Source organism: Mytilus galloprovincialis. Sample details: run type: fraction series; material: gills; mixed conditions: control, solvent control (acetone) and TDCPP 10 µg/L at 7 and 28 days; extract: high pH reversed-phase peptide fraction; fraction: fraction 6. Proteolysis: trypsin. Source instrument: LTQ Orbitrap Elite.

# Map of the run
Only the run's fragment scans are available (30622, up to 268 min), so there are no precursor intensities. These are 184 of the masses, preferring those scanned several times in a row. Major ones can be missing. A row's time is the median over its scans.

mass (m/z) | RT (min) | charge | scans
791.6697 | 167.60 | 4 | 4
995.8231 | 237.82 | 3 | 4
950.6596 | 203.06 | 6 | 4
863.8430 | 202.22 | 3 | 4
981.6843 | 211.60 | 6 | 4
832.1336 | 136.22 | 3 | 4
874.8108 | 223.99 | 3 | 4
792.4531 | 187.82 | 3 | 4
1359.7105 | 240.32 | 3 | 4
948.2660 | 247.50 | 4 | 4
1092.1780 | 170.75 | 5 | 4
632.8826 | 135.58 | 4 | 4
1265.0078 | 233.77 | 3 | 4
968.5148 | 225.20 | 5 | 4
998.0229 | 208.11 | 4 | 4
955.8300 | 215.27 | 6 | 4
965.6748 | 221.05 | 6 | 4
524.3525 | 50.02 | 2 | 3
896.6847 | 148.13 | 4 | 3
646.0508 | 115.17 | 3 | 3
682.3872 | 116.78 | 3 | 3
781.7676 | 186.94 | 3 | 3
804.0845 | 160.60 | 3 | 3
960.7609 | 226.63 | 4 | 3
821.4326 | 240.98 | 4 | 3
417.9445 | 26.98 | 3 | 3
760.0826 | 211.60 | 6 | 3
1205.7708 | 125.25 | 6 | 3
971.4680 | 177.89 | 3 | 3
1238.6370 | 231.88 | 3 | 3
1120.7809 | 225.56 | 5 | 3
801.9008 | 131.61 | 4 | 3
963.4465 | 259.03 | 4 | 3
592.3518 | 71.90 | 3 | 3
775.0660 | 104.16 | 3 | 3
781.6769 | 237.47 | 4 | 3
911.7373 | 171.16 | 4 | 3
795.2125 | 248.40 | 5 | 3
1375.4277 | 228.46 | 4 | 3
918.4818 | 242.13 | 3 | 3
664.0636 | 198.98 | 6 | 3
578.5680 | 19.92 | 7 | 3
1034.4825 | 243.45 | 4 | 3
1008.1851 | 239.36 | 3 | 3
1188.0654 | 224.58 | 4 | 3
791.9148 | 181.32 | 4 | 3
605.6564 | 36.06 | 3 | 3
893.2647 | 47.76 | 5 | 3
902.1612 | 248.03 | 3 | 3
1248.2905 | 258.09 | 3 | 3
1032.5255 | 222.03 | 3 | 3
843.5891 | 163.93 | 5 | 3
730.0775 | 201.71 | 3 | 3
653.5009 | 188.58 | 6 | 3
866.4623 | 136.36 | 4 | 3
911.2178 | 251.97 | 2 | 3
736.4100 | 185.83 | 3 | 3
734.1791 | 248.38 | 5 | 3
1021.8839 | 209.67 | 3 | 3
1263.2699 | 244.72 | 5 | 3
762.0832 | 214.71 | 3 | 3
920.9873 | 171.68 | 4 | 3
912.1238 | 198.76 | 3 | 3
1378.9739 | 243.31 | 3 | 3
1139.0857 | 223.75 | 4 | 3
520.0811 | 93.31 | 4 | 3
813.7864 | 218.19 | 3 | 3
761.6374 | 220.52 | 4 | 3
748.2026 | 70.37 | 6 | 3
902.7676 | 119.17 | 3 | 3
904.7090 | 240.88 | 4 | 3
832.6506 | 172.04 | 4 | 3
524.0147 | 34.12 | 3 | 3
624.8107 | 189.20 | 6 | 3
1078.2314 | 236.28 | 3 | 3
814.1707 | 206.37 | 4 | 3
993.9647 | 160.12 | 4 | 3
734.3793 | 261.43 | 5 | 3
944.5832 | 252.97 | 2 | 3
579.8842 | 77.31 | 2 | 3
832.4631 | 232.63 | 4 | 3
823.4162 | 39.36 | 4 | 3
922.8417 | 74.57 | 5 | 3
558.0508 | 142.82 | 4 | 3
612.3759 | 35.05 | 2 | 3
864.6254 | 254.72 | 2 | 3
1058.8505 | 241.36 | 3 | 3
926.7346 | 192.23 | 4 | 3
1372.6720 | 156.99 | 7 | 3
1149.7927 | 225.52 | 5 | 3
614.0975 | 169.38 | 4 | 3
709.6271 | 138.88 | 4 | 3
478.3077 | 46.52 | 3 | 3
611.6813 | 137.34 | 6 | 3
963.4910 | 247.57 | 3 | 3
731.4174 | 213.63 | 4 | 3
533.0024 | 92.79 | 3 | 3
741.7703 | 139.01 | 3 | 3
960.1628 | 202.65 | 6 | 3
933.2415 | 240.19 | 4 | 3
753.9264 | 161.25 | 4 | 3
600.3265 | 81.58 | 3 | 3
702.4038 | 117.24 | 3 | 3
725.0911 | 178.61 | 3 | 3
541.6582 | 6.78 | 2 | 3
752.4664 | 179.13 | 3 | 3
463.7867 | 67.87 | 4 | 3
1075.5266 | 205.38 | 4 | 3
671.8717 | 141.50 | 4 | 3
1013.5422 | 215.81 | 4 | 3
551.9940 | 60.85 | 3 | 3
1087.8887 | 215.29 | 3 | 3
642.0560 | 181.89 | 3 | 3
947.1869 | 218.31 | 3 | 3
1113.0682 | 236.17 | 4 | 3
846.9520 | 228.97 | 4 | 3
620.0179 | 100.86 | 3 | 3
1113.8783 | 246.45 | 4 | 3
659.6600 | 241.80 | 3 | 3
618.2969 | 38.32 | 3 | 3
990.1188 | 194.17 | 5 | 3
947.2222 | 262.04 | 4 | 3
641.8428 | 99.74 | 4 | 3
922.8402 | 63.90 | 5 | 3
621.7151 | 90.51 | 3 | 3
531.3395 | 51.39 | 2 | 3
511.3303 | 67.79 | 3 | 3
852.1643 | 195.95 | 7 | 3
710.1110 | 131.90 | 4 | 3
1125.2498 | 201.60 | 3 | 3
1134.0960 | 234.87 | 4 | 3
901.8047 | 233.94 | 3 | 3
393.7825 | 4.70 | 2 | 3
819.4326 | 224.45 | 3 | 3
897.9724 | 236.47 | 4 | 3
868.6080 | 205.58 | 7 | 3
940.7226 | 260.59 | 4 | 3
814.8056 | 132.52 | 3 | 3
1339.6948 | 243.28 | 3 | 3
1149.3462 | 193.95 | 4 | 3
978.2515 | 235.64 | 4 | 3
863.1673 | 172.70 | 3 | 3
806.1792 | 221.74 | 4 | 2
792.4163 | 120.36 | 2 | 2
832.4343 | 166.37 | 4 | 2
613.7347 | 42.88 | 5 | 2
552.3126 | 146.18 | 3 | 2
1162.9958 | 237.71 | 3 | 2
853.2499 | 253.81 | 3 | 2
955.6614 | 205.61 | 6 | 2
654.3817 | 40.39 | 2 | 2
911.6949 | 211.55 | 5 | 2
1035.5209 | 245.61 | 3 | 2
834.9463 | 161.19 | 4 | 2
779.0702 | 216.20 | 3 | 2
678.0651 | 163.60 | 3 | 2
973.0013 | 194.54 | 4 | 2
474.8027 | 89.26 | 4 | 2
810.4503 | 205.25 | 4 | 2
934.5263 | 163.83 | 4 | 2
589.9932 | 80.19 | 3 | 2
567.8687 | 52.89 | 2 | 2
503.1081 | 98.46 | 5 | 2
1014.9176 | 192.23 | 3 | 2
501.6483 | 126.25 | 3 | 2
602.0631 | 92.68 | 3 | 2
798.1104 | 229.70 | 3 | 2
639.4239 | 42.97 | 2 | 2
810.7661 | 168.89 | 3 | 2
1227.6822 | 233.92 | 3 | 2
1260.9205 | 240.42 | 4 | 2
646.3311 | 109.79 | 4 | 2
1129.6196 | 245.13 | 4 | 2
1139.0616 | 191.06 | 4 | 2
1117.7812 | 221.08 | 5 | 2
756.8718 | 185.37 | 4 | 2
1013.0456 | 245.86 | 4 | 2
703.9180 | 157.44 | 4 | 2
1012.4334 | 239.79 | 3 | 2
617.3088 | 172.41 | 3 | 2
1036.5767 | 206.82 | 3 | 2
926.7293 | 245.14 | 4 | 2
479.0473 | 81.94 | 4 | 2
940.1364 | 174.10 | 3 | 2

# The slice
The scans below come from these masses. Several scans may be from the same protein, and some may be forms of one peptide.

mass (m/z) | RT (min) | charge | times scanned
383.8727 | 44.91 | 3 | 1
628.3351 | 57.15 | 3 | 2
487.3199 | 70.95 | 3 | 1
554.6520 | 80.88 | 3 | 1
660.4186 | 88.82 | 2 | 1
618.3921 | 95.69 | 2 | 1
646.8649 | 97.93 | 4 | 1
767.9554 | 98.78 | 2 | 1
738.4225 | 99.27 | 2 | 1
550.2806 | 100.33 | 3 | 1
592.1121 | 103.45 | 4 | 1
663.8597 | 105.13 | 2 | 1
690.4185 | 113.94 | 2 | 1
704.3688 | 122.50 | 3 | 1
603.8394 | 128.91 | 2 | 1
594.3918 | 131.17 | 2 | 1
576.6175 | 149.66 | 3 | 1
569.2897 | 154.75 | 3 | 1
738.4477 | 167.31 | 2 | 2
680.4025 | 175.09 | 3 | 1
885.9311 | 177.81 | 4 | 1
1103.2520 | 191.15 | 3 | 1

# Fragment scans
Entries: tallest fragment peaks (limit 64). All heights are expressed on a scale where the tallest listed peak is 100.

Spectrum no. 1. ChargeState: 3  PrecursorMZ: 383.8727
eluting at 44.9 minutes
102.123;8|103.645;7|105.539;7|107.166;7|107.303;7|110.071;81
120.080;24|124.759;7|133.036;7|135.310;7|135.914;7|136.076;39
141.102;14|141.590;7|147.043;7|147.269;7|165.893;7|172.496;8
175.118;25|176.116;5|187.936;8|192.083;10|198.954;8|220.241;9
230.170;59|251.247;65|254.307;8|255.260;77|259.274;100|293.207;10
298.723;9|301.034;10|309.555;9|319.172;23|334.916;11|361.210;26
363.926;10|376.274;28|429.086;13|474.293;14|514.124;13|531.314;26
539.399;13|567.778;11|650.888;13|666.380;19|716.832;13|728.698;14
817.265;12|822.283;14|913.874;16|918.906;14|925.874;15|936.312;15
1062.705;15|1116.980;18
Candidates, best first:
#1 [+229.1629]-MIGYHSGR (prob. 85%)
#2 something unlisted (prob. 15%)
From: Neurotrypsin (MGAL_10B004920, A0A8B6GBY5)
Annotation: {"imm H": 110.071, "imm Y": 136.076, "y1": 175.118, "cleaved tag": 230.170, "y3": 319.172, "b1": 361.210, "b2": 474.293, "b3": 531.314}

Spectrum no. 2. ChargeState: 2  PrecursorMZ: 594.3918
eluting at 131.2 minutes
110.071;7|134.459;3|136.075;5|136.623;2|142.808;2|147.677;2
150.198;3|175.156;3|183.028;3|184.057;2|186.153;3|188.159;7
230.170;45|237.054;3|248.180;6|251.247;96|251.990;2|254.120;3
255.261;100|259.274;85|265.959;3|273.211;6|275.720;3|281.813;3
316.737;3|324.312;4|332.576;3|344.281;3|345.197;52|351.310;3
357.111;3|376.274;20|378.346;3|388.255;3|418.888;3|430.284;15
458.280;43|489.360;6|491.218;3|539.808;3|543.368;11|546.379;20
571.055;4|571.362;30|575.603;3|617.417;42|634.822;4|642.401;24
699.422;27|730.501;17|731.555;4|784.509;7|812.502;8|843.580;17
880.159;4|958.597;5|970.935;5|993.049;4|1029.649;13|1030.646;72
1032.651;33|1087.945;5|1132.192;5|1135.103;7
Candidates, best first:
#1 [+229.1629]-DLIAGLK[+229.1629] (prob. 99%)
From: Nesprin-1 (MGAL_10B088968, A0A8B6F2T3)
Annotation: {"cleaved tag": 230.170, "b1": 345.197, "y1": 376.274, "a2": 430.284, "b2": 458.280, "y2": 489.360, "a3": 543.368, "y3": 546.379, "b3": 571.362, "y4": 617.417, "b4": 642.401, "b5": 699.422, "y5": 730.501, "a6": 784.509, "b6": 812.502, "y6": 843.580}

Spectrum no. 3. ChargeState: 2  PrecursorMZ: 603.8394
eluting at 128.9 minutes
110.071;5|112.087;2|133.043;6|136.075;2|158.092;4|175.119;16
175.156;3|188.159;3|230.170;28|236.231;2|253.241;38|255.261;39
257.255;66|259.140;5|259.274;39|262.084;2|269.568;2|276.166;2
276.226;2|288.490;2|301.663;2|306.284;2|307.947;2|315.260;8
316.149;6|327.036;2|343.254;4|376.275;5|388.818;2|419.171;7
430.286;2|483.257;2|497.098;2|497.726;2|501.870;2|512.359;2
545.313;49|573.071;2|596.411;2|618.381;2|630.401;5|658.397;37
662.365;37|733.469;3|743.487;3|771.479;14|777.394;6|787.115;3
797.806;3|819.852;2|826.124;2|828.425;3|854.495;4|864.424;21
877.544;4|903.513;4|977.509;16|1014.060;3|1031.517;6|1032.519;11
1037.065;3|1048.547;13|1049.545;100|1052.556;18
Candidates, best first:
#1 [+229.1629]-LSDILC[+57.0215]TR (prob. 99%)
From: WSC domain-containing protein (MGAL_10B035930, A0A8B6FL04)
Annotation: {"imm R-NH3": 112.087, "imm C(cam)": 133.043, "y1-NH3": 158.092, "y1": 175.119, "cleaved tag": 230.170, "y2-NH3": 259.140, "y2": 276.166, "a1": 315.260, "int SDI": 316.149, "b1": 343.254, "y3-NH3": 419.171, "b2": 430.286, "b3": 545.313, "a4": 630.401, "b4": 658.397, "y5": 662.365, "a5": 743.487, "b5": 771.479, "y6": 777.394, "y7": 864.424}

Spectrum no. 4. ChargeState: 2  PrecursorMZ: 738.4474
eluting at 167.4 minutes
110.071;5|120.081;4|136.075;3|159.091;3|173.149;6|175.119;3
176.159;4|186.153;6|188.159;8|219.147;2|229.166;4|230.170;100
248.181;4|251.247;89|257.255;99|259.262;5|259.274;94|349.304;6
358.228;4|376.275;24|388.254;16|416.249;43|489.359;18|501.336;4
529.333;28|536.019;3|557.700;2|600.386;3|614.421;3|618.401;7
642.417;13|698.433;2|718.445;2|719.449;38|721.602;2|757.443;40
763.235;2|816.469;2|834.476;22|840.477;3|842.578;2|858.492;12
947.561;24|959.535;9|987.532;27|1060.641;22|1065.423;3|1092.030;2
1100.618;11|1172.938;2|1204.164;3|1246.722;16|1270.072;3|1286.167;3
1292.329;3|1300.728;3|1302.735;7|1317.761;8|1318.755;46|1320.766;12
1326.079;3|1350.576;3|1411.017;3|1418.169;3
Candidates, best first:
#1 [+229.1629]-WLLDTEIK[+229.1629] (prob. 99%)
From: Nesprin-1 (MGAL_10B088968, A0A8B6F2T3)
Annotation: {"imm W": 159.091, "cleaved tag": 230.170, "y1": 376.275, "a1": 388.254, "b1": 416.249, "y2": 489.359, "a2": 501.336, "b2": 529.333, "y3-H2O": 600.386, "a3": 614.421, "y3": 618.401, "b3": 642.417, "y4": 719.449, "b4": 757.443, "y5-H2O": 816.469, "y5": 834.476, "b5-H2O": 840.477, "b5": 858.492, "y6": 947.561, "a6": 959.535, "b6": 987.532, "y7": 1060.641, "b7": 1100.618}

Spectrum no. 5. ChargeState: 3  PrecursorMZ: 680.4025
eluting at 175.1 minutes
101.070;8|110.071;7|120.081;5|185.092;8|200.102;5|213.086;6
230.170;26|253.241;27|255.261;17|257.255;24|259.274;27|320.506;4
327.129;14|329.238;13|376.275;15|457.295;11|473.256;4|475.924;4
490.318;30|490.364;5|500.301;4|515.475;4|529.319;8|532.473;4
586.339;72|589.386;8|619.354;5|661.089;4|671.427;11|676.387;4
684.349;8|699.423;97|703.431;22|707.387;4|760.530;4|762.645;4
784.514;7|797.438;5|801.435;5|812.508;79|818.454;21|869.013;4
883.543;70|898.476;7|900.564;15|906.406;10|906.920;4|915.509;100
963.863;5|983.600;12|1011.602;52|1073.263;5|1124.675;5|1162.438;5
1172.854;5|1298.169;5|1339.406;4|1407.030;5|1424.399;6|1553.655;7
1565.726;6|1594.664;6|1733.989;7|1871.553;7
Candidates, best first:
#1 [+229.1629]-VQELLAQIPDNVNK[+229.1629] (prob. 99%)
From: Nesprin-1 (MGAL_10B088968, A0A8B6F2T3)
Annotation: {"imm Q": 101.070, "int PD-CO": 185.092, "int AQ": 200.102, "int PD": 213.086, "cleaved tag": 230.170, "int PDN": 327.129, "b1": 329.238, "y1": 376.275, "b2": 457.295, "y2": 490.318, "b3": 586.339, "y3": 589.386, "a4": 671.427, "b4": 699.423, "y4": 703.431, "a5": 784.514, "y5-NH3": 801.435, "b5": 812.508, "y5": 818.454, "b6": 883.543, "y6-NH3": 898.476, "y6": 915.509, "b7": 1011.602}

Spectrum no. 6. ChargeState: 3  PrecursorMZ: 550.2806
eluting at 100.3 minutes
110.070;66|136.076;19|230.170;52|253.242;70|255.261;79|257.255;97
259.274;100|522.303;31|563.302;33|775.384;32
Candidates, best first:
#1 [+229.1629]-EFGPDSQHFLSR (prob. 90%)
From: Dystrophin (MGAL_10B064835, A0A8B6FUS8)
Annotation: {"imm H": 110.070, "cleaved tag": 230.170, "y4": 522.303, "b3": 563.302, "b5": 775.384}

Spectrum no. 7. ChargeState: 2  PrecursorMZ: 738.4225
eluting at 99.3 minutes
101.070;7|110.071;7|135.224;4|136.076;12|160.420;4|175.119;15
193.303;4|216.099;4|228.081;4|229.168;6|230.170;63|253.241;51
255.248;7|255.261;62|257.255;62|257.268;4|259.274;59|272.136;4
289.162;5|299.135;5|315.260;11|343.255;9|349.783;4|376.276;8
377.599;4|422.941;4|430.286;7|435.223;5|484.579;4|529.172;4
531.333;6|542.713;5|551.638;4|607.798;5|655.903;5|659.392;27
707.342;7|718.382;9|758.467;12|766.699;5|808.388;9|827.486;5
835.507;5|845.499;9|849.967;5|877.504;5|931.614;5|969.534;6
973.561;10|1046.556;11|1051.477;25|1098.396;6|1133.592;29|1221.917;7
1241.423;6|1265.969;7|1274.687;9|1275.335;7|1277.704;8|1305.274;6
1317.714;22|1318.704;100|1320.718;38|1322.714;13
Candidates, best first:
#1 [+229.1629]-LSTQVSQLTNR (prob. 99%)
From: Nesprin-1 (MGAL_10B088968, A0A8B6F2T3)
Annotation: {"imm Q": 101.070, "y1": 175.119, "cleaved tag": 230.170, "y2-NH3": 272.136, "y2": 289.162, "a1": 315.260, "b1": 343.255, "b2": 430.286, "b3": 531.333, "b4": 659.392, "y6": 718.382, "b5": 758.467, "b6-H2O": 827.486, "b6": 845.499, "b7": 973.561, "y9": 1046.556, "y10": 1133.592}

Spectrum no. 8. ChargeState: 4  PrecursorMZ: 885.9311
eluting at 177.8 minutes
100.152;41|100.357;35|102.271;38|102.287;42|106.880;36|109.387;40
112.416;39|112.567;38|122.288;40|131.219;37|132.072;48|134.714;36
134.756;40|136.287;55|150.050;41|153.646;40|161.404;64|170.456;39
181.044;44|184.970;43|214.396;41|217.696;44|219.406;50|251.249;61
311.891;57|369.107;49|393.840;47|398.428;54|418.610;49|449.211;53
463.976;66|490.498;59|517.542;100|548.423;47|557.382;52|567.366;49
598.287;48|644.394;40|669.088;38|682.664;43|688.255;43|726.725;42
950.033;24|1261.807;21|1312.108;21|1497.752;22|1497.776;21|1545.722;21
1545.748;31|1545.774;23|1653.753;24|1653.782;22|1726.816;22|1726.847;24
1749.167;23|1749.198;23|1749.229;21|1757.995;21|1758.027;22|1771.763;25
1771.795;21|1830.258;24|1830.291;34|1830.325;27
Candidates, best first: no reliable match

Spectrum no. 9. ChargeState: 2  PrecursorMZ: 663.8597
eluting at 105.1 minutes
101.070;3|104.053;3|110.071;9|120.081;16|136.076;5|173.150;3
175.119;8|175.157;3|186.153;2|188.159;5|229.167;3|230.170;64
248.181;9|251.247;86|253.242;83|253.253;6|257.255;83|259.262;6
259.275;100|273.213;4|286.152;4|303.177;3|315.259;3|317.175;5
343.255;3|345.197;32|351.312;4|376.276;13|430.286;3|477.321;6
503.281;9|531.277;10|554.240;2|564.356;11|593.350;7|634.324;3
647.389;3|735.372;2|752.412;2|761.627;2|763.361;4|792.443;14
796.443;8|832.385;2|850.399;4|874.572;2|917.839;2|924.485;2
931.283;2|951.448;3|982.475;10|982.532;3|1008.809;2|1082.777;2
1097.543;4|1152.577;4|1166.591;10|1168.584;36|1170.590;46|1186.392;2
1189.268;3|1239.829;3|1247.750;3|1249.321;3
Candidates, best first:
#1 [+229.1629]-DWMTSTK[+229.1629] (prob. 90%)
From: Nesprin-1 (MGAL_10B088968, A0A8B6F2T3)
Annotation: {"imm M": 104.053, "cleaved tag": 230.170, "b1": 345.197, "y1": 376.276, "y2": 477.321, "a2": 503.281, "b2": 531.277, "y3": 564.356, "a3": 634.324, "y4-H2O": 647.389, "a4": 735.372, "b4": 763.361, "y5": 796.443, "b5-H2O": 832.385, "b5": 850.399, "b6": 951.448, "y6": 982.532}

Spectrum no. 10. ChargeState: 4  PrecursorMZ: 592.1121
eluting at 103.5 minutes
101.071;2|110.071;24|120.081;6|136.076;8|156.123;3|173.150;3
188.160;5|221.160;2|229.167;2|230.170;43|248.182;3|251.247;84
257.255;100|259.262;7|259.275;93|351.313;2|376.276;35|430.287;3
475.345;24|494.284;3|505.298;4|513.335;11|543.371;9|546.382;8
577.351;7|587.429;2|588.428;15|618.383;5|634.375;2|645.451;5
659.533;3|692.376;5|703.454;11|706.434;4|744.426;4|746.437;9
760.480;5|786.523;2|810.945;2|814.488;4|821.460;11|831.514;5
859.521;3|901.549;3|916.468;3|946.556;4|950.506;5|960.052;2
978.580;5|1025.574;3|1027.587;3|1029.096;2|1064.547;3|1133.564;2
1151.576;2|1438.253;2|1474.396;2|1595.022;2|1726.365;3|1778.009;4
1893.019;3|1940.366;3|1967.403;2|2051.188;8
Candidates, best first:
#1 [+229.1629]-K[+229.1629]QADK[+229.1629]EFQDLVK[+229.1629] (prob. 99%)
From: Nesprin-1 (MGAL_10B088968, A0A8B6F2T3)
Annotation: {"imm Q": 101.071, "imm F": 120.081, "cleaved tag": 230.170, "y1": 376.276, "y2": 475.345, "b1": 587.429, "y3": 588.428, "y4": 703.454, "b3": 786.523, "y5-NH3": 814.488, "y5": 831.514, "b4": 901.549, "y6": 978.580, "b9": 1778.009}
Probably co-isolated: [+229.1629]-SILYDENSIHK[+229.1629] [z=3] - b2 430.287, y2 513.335, b3 543.371, b4 706.434, b5 821.460, b6 950.506, b7 1064.547, b8 1151.576

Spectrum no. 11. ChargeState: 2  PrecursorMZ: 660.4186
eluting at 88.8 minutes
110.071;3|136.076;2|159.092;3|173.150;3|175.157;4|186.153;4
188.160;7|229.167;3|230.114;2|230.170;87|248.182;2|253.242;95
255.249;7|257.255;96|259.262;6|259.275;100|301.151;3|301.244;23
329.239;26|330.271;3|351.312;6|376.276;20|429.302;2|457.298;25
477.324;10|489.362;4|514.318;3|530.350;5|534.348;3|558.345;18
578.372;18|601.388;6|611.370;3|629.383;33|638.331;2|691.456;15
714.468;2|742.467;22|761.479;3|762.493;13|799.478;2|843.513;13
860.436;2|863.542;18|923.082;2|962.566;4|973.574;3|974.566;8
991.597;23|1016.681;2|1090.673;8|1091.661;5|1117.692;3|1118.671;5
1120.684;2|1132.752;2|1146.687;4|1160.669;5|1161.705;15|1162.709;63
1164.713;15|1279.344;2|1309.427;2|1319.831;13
Candidates, best first:
#1 [+229.1629]-VQTALTTK[+229.1629] (prob. 99%)
From: Charged multivesicular body protein 1 (MGAL_10B053576, A0A8B6DN04)
Annotation: {"cleaved tag": 230.170, "int QTA": 301.151, "a1": 301.244, "b1": 329.239, "y1": 376.276, "a2": 429.302, "b2": 457.298, "y2": 477.324, "a3": 530.350, "b3": 558.345, "y3": 578.372, "a4": 601.388, "b4-H2O": 611.370, "b4": 629.383, "y4": 691.456, "a5": 714.468, "b5": 742.467, "y5": 762.493, "b6": 843.513, "y6": 863.542, "y7-NH3": 974.566, "y7": 991.597, "p": 1319.831}

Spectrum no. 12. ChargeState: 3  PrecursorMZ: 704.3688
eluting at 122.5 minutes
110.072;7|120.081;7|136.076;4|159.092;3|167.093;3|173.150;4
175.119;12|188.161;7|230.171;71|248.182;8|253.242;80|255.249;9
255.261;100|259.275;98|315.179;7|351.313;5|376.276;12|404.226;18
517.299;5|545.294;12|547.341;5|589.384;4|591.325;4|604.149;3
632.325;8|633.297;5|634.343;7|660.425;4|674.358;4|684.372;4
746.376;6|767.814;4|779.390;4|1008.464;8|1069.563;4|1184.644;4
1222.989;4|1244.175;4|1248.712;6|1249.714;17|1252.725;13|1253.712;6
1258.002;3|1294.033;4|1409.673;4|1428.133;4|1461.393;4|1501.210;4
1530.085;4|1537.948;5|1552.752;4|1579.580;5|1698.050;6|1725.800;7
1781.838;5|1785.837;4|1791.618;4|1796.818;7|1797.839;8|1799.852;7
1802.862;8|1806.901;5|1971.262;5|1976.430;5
Candidates, best first:
#1 [+229.1629]-WESFNDK[+229.1629]LNDTQR (prob. 90%)
From: a variant or close relative of Nesprin-1 (MGAL_10B088968, A0A8B6F2T3)
Annotation: {"imm F": 120.081, "imm W": 159.092, "y1": 175.119, "cleaved tag": 230.171, "y3": 404.226, "a2": 517.299, "b2": 545.294, "b3": 632.325, "y5": 633.297, "b7-H2O++": 674.358, "y6": 746.376, "b4": 779.390, "b6": 1008.464}

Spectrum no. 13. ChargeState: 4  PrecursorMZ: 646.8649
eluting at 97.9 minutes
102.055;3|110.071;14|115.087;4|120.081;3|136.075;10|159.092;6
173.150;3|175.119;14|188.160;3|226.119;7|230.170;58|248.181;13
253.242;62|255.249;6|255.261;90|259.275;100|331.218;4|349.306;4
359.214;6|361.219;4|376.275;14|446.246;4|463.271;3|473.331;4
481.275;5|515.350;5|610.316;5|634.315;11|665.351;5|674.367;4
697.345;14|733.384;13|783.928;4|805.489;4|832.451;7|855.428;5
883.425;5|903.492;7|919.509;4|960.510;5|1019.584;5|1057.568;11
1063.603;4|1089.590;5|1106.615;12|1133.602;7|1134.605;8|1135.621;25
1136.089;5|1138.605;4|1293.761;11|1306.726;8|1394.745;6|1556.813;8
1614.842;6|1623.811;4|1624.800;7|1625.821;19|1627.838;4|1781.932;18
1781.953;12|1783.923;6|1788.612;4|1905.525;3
Candidates, best first:
#1 [+229.1629]-ESK[+229.1629]PAGYSSLSVDC[+57.0215]IK[+229.1629]R (prob. 99%)
From: WSC domain-containing protein (MGAL_10B035930, A0A8B6FL04)
Annotation: {"imm E": 102.055, "imm Y": 136.075, "y1": 175.119, "cleaved tag": 230.170, "a1": 331.218, "b1": 359.214, "b2": 446.246, "y2-NH3": 515.350, "b9-H2O++": 674.367, "y4": 805.489, "y5-NH3": 903.492, "y6": 1019.584, "y7-NH3": 1089.590, "y7": 1106.615, "y9": 1306.726, "y11": 1556.813, "y14": 1781.932}

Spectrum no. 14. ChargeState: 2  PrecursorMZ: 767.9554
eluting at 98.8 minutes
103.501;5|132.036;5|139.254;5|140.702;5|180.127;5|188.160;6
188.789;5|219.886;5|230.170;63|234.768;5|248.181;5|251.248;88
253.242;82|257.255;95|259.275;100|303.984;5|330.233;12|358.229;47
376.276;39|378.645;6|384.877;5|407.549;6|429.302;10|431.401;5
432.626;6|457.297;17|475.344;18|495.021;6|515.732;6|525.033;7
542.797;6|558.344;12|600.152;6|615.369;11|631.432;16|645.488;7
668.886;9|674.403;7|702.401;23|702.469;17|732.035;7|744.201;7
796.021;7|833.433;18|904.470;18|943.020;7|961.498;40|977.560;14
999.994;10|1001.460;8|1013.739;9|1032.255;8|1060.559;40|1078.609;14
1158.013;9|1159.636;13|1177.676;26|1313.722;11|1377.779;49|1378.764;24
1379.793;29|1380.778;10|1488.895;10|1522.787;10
Candidates, best first:
#1 [+229.1629]-QVTGSMAGVVK[+229.1629] (prob. 99%)
From: Charged multivesicular body protein 1 (MGAL_10B053576, A0A8B6DN04)
Annotation: {"cleaved tag": 230.170, "a1": 330.233, "b1": 358.229, "y1": 376.276, "a2": 429.302, "b2": 457.297, "y2": 475.344, "b3": 558.344, "b4": 615.369, "y4": 631.432, "a5": 674.403, "b5": 702.401, "y5": 702.469, "b6": 833.433, "b7": 904.470, "b8": 961.498, "y8": 977.560, "b9": 1060.559, "y9": 1078.609, "b10": 1159.636, "y10": 1177.676}

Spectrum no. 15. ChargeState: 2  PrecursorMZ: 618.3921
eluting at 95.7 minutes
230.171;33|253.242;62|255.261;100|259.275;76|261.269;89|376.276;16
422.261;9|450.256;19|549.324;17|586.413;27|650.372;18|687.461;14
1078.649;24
Candidates, best first:
#1 [+229.1629]-GYVTPIK[+229.1629] (prob. 80%)
#2 something unlisted (prob. 20%)
From: Cathepsin L (MGAL_10B037255, A0A8B6D224), if the peptide is right
Annotation: {"cleaved tag": 230.171, "y1": 376.276, "a2": 422.261, "b2": 450.256, "b3": 549.324, "y3": 586.413, "b4": 650.372, "y4": 687.461}

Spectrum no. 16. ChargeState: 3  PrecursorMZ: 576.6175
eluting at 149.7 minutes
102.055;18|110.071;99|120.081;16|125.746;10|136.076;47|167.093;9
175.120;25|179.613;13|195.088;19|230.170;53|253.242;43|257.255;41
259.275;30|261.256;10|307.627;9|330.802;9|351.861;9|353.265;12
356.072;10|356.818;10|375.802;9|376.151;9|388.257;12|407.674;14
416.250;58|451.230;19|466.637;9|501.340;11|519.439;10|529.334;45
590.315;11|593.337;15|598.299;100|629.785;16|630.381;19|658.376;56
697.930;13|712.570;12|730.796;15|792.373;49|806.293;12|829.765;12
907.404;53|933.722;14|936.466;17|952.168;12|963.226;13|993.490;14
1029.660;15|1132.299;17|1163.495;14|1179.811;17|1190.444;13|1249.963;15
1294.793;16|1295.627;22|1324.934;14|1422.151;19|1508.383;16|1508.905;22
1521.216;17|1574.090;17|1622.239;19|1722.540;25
Candidates, best first:
#1 [+229.1629]-WIEYN[+0.9840]GHFFER (prob. 99%)
From: WSC domain-containing protein (MGAL_10B035930, A0A8B6FL04)
Annotation: {"imm E": 102.055, "imm H": 110.071, "imm F": 120.081, "imm Y": 136.076, "int GH-CO": 167.093, "y1": 175.120, "int GH": 195.088, "cleaved tag": 230.170, "a1": 388.257, "b1": 416.250, "y3": 451.230, "a2": 501.340, "b2": 529.334, "y4": 598.299, "a3": 630.381, "b3": 658.376, "y6": 792.373, "y7": 907.404, "b5": 936.466, "b6": 993.490}

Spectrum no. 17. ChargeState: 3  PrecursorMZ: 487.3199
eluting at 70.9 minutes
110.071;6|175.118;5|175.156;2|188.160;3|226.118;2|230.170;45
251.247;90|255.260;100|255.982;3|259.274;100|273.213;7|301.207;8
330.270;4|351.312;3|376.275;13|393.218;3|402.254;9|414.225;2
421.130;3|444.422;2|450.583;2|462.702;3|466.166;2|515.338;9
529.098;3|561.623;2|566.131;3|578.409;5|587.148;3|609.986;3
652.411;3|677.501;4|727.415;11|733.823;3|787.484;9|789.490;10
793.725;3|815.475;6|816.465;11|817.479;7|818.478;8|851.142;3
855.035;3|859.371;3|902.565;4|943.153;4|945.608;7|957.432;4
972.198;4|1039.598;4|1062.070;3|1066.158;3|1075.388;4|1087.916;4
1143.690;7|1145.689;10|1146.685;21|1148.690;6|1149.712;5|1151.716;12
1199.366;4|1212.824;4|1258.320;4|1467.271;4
Candidates, best first:
#1 [+229.1629]-ATLPDK[+229.1629]K[+229.1629] (prob. 55%)
#2 something unlisted (prob. 45%)
From: Nesprin-1 (MGAL_10B088968, A0A8B6F2T3), if the peptide is right
Annotation: {"cleaved tag": 230.170, "a1": 273.213, "b1": 301.207, "y1": 376.275, "b2": 402.254, "b3": 515.338, "b5": 727.415, "y4": 945.608}

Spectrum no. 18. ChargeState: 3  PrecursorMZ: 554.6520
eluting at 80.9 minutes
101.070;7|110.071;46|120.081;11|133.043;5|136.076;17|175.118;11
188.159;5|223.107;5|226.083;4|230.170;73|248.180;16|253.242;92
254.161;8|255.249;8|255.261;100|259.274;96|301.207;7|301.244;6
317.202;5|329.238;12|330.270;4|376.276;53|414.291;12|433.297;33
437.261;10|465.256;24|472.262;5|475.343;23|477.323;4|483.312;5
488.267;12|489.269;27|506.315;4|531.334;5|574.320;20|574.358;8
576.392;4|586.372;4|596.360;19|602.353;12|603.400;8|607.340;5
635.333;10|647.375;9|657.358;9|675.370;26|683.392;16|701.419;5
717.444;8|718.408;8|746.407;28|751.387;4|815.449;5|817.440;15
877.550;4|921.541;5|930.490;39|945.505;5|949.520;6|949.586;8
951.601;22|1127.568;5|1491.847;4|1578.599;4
Candidates, best first:
#1 [+229.1629]-ALC[+57.0215]TAAQNQVK[+229.1629] (prob. 99%)
From: Nesprin-1 (MGAL_10B088968, A0A8B6F2T3)
Annotation: {"imm Q": 101.070, "imm C(cam)": 133.043, "cleaved tag": 230.170, "b1": 301.207, "y1": 376.276, "b2": 414.291, "y2": 475.343, "b3": 574.320, "y3-NH3": 586.372, "y3": 603.400, "a4": 647.375, "b4-H2O": 657.358, "b4": 675.370, "y4": 717.444, "a5": 718.408, "b5": 746.407, "b6": 817.440, "b7": 945.505}
Probably co-isolated: [+229.1629]-VC[+57.0215]LVNDPRPNHSYGK[+229.1629] [z=4] - y2 433.297, b2 489.269, y3 596.360, b3 602.353, y4 683.392, b4 701.419, b6 930.490

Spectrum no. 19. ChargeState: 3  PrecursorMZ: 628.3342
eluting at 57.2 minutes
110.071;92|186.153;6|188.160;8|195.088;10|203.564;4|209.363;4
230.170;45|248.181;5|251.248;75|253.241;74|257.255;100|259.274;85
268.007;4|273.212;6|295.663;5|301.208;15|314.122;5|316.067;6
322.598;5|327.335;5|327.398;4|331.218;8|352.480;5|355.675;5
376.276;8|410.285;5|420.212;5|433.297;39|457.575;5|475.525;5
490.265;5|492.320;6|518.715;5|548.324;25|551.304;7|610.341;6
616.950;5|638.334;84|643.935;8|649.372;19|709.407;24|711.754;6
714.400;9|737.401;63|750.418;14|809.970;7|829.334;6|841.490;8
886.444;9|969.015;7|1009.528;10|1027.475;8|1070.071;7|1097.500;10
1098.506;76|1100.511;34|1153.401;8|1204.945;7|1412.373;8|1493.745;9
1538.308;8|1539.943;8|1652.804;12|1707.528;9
Candidates, best first:
#1 [+229.1629]-ASYSVHGTTTTN[+0.9840]GK[+229.1629] (prob. 99%)
From: Ig-like domain-containing protein (MGAL_10B014430, A0A8B6GQQ8)
Annotation: {"imm H": 110.071, "cleaved tag": 230.170, "a1": 273.212, "b1": 301.208, "y1": 376.276, "y2": 433.297, "y3": 548.324, "b3": 551.304, "a4": 610.341, "b4": 638.334, "y4": 649.372, "a5": 709.407, "b5": 737.401, "y5": 750.418, "y8": 1009.528}

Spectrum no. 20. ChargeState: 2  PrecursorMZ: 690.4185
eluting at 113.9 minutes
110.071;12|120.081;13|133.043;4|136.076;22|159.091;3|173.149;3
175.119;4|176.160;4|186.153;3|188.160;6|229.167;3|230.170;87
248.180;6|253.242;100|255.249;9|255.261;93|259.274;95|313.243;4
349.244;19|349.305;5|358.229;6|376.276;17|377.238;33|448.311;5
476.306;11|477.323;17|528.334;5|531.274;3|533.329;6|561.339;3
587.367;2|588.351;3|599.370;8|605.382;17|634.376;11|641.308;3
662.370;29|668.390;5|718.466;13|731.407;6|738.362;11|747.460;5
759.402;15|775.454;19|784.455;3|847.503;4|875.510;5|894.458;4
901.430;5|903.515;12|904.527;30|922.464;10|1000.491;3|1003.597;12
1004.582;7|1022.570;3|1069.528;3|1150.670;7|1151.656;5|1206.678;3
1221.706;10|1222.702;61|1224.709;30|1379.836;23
Candidates, best first:
#1 [+229.1629]-FVGELQTK[+229.1629] (prob. 99%)
From: Nesprin-1 (MGAL_10B088968, A0A8B6F2T3)
Annotation: {"imm F": 120.081, "cleaved tag": 230.170, "a1": 349.244, "y1": 376.276, "b1": 377.238, "a2": 448.311, "b2": 476.306, "y2": 477.323, "b3": 533.329, "y3-H2O": 587.367, "y3-NH3": 588.351, "y3": 605.382, "a4": 634.376, "b4": 662.370, "y4": 718.466, "a5": 747.460, "b5": 775.454, "y5": 847.503, "b6": 903.515, "y6": 904.527, "y7": 1003.597, "p": 1379.836}

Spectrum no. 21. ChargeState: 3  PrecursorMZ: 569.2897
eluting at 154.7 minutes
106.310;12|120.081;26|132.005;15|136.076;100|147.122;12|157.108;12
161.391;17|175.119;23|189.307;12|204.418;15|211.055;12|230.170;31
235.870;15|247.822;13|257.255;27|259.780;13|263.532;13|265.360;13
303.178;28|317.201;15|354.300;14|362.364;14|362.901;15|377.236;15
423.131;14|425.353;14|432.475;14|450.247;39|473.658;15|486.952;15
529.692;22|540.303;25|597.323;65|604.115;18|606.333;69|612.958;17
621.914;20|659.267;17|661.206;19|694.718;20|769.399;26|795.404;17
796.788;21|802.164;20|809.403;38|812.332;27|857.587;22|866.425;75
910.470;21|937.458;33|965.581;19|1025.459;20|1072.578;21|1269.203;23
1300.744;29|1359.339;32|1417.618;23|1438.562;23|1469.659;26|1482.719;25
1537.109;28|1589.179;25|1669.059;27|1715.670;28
Candidates, best first:
#1 [+229.1629]-FYGPDGAYGVFAGR (prob. 99%)
From: Membrane-associated progesterone receptor component (MGAL_10B000244, A0A8B6CVA6)
Annotation: {"imm F": 120.081, "imm Y": 136.076, "y1-H2O": 157.108, "y1": 175.119, "cleaved tag": 230.170, "y3": 303.178, "b1": 377.236, "y4": 450.247, "b2": 540.303, "b3": 597.323, "y6": 606.333, "y7": 769.399, "b5": 809.403, "b6": 866.425, "b7": 937.458}

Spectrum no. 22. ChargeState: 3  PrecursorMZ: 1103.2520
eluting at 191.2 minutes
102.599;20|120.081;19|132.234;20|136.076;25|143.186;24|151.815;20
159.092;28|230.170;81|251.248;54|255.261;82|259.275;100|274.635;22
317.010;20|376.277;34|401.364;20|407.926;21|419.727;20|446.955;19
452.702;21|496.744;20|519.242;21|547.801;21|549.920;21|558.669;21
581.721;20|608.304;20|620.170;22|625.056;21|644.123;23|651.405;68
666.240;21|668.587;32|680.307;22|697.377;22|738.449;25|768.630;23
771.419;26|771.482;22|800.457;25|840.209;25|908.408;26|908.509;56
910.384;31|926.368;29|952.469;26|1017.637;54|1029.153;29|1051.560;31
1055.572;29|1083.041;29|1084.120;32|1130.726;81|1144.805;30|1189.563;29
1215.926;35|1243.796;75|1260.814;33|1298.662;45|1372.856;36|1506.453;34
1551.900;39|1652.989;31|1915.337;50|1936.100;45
Candidates, best first:
#1 [+229.1629]-K[+229.1629]LDTTLLQWSSYDENFEQFQK[+229.1629] (prob. 90%)
From: Nesprin-1 (MGAL_10B088968, A0A8B6F2T3)
Annotation: {"imm F": 120.081, "imm Y": 136.076, "imm W": 159.092, "cleaved tag": 230.170, "y1": 376.277, "y3": 651.405, "y5": 908.509, "b5": 1017.637, "y6": 1055.572, "b6": 1130.726, "b7": 1243.796, "y8": 1298.662}

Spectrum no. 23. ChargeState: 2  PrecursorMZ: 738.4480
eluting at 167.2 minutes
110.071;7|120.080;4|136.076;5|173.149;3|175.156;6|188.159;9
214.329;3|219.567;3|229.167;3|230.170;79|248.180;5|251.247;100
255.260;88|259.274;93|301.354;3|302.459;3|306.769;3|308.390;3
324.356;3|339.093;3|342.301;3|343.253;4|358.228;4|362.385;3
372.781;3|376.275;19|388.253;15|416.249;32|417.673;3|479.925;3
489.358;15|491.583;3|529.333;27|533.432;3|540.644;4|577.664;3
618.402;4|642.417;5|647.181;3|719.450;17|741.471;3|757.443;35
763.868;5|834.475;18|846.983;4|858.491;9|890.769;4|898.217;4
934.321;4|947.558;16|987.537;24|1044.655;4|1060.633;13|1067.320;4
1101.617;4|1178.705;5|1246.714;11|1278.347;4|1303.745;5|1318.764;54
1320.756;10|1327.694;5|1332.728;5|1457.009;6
The same precursor as scan 4 and at about the same time. Shared peaks include that scan's b5, b6, y1, y2, y3, y4, y5 and y6.
Candidates, best first:
#1 [+229.1629]-WLLDTEIK[+229.1629] (prob. 99%)
From: Nesprin-1 (MGAL_10B088968, A0A8B6F2T3)
Annotation: {"cleaved tag": 230.170, "y1": 376.275, "a1": 388.253, "b1": 416.249, "y2": 489.358, "b2": 529.333, "y3": 618.402, "b3": 642.417, "y4": 719.450, "b4": 757.443, "y5": 834.475, "b5": 858.491, "y6": 947.558, "b6": 987.537}

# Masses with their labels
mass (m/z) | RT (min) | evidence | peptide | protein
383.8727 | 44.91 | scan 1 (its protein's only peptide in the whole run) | [+229.1629]-MIGYHSGR | Neurotrypsin (A0A8B6GBY5) (rests on one peptide)
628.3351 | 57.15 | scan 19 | [+229.1629]-ASYSVHGTTTTN[+0.9840]GK[+229.1629] | Ig-like domain-containing protein (A0A8B6GQQ8)
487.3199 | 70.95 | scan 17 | [+229.1629]-ATLPDK[+229.1629]K[+229.1629] (uncertain) | Nesprin-1 (A0A8B6F2T3), if the peptide is right
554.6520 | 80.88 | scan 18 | [+229.1629]-ALC[+57.0215]TAAQNQVK[+229.1629] | Nesprin-1 (A0A8B6F2T3)
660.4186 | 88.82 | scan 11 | [+229.1629]-VQTALTTK[+229.1629] | Charged multivesicular body protein 1 (A0A8B6DN04)
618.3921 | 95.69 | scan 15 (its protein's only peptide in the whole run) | [+229.1629]-GYVTPIK[+229.1629] (uncertain) | Cathepsin L (A0A8B6D224), if the peptide is right (rests on one peptide)
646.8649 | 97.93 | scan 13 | [+229.1629]-ESK[+229.1629]PAGYSSLSVDC[+57.0215]IK[+229.1629]R | WSC domain-containing protein (A0A8B6FL04)
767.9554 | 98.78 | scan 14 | [+229.1629]-QVTGSMAGVVK[+229.1629] | Charged multivesicular body protein 1 (A0A8B6DN04)
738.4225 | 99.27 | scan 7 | [+229.1629]-LSTQVSQLTNR | Nesprin-1 (A0A8B6F2T3)
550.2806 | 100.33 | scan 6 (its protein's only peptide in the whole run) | [+229.1629]-EFGPDSQHFLSR | Dystrophin (A0A8B6FUS8) (rests on one peptide)
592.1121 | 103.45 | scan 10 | [+229.1629]-K[+229.1629]QADK[+229.1629]EFQDLVK[+229.1629] | Nesprin-1 (A0A8B6F2T3)
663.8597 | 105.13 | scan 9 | [+229.1629]-DWMTSTK[+229.1629] | Nesprin-1 (A0A8B6F2T3)
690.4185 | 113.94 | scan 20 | [+229.1629]-FVGELQTK[+229.1629] | Nesprin-1 (A0A8B6F2T3)
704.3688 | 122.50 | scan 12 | [+229.1629]-WESFNDK[+229.1629]LNDTQR | a variant or close relative of Nesprin-1 (A0A8B6F2T3)
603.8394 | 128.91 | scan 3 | [+229.1629]-LSDILC[+57.0215]TR | WSC domain-containing protein (A0A8B6FL04)
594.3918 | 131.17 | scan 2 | [+229.1629]-DLIAGLK[+229.1629] | Nesprin-1 (A0A8B6F2T3)
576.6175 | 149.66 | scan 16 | [+229.1629]-WIEYN[+0.9840]GHFFER | WSC domain-containing protein (A0A8B6FL04)
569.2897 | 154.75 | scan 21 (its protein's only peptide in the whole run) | [+229.1629]-FYGPDGAYGVFAGR | Membrane-associated progesterone receptor component (A0A8B6CVA6) (rests on one peptide)
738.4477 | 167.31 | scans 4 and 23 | [+229.1629]-WLLDTEIK[+229.1629] | Nesprin-1 (A0A8B6F2T3)
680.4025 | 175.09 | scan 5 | [+229.1629]-VQELLAQIPDNVNK[+229.1629] | Nesprin-1 (A0A8B6F2T3)
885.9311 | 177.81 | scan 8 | not assigned | -
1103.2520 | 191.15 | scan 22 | [+229.1629]-K[+229.1629]LDTTLLQWSSYDENFEQFQK[+229.1629] | Nesprin-1 (A0A8B6F2T3)

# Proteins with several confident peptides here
- Scans 2, 4, 5, 7, 9, 10, 12, 18, 20, 22 and 23: 10 peptides of Nesprin-1 (MGAL_10B088968, A0A8B6F2T3) or of its close relatives. Scan 17 may belong here too.
- Scans 3, 13 and 16: 3 peptides of WSC domain-containing protein (MGAL_10B035930, A0A8B6FL04). These scans cover residues 95-105, 304-320 and 545-552 of its 559 residues.
- Scans 11 and 14: 2 peptides of Charged multivesicular body protein 1 (MGAL_10B053576, A0A8B6DN04). These scans cover residues 76-94 of its 198 residues.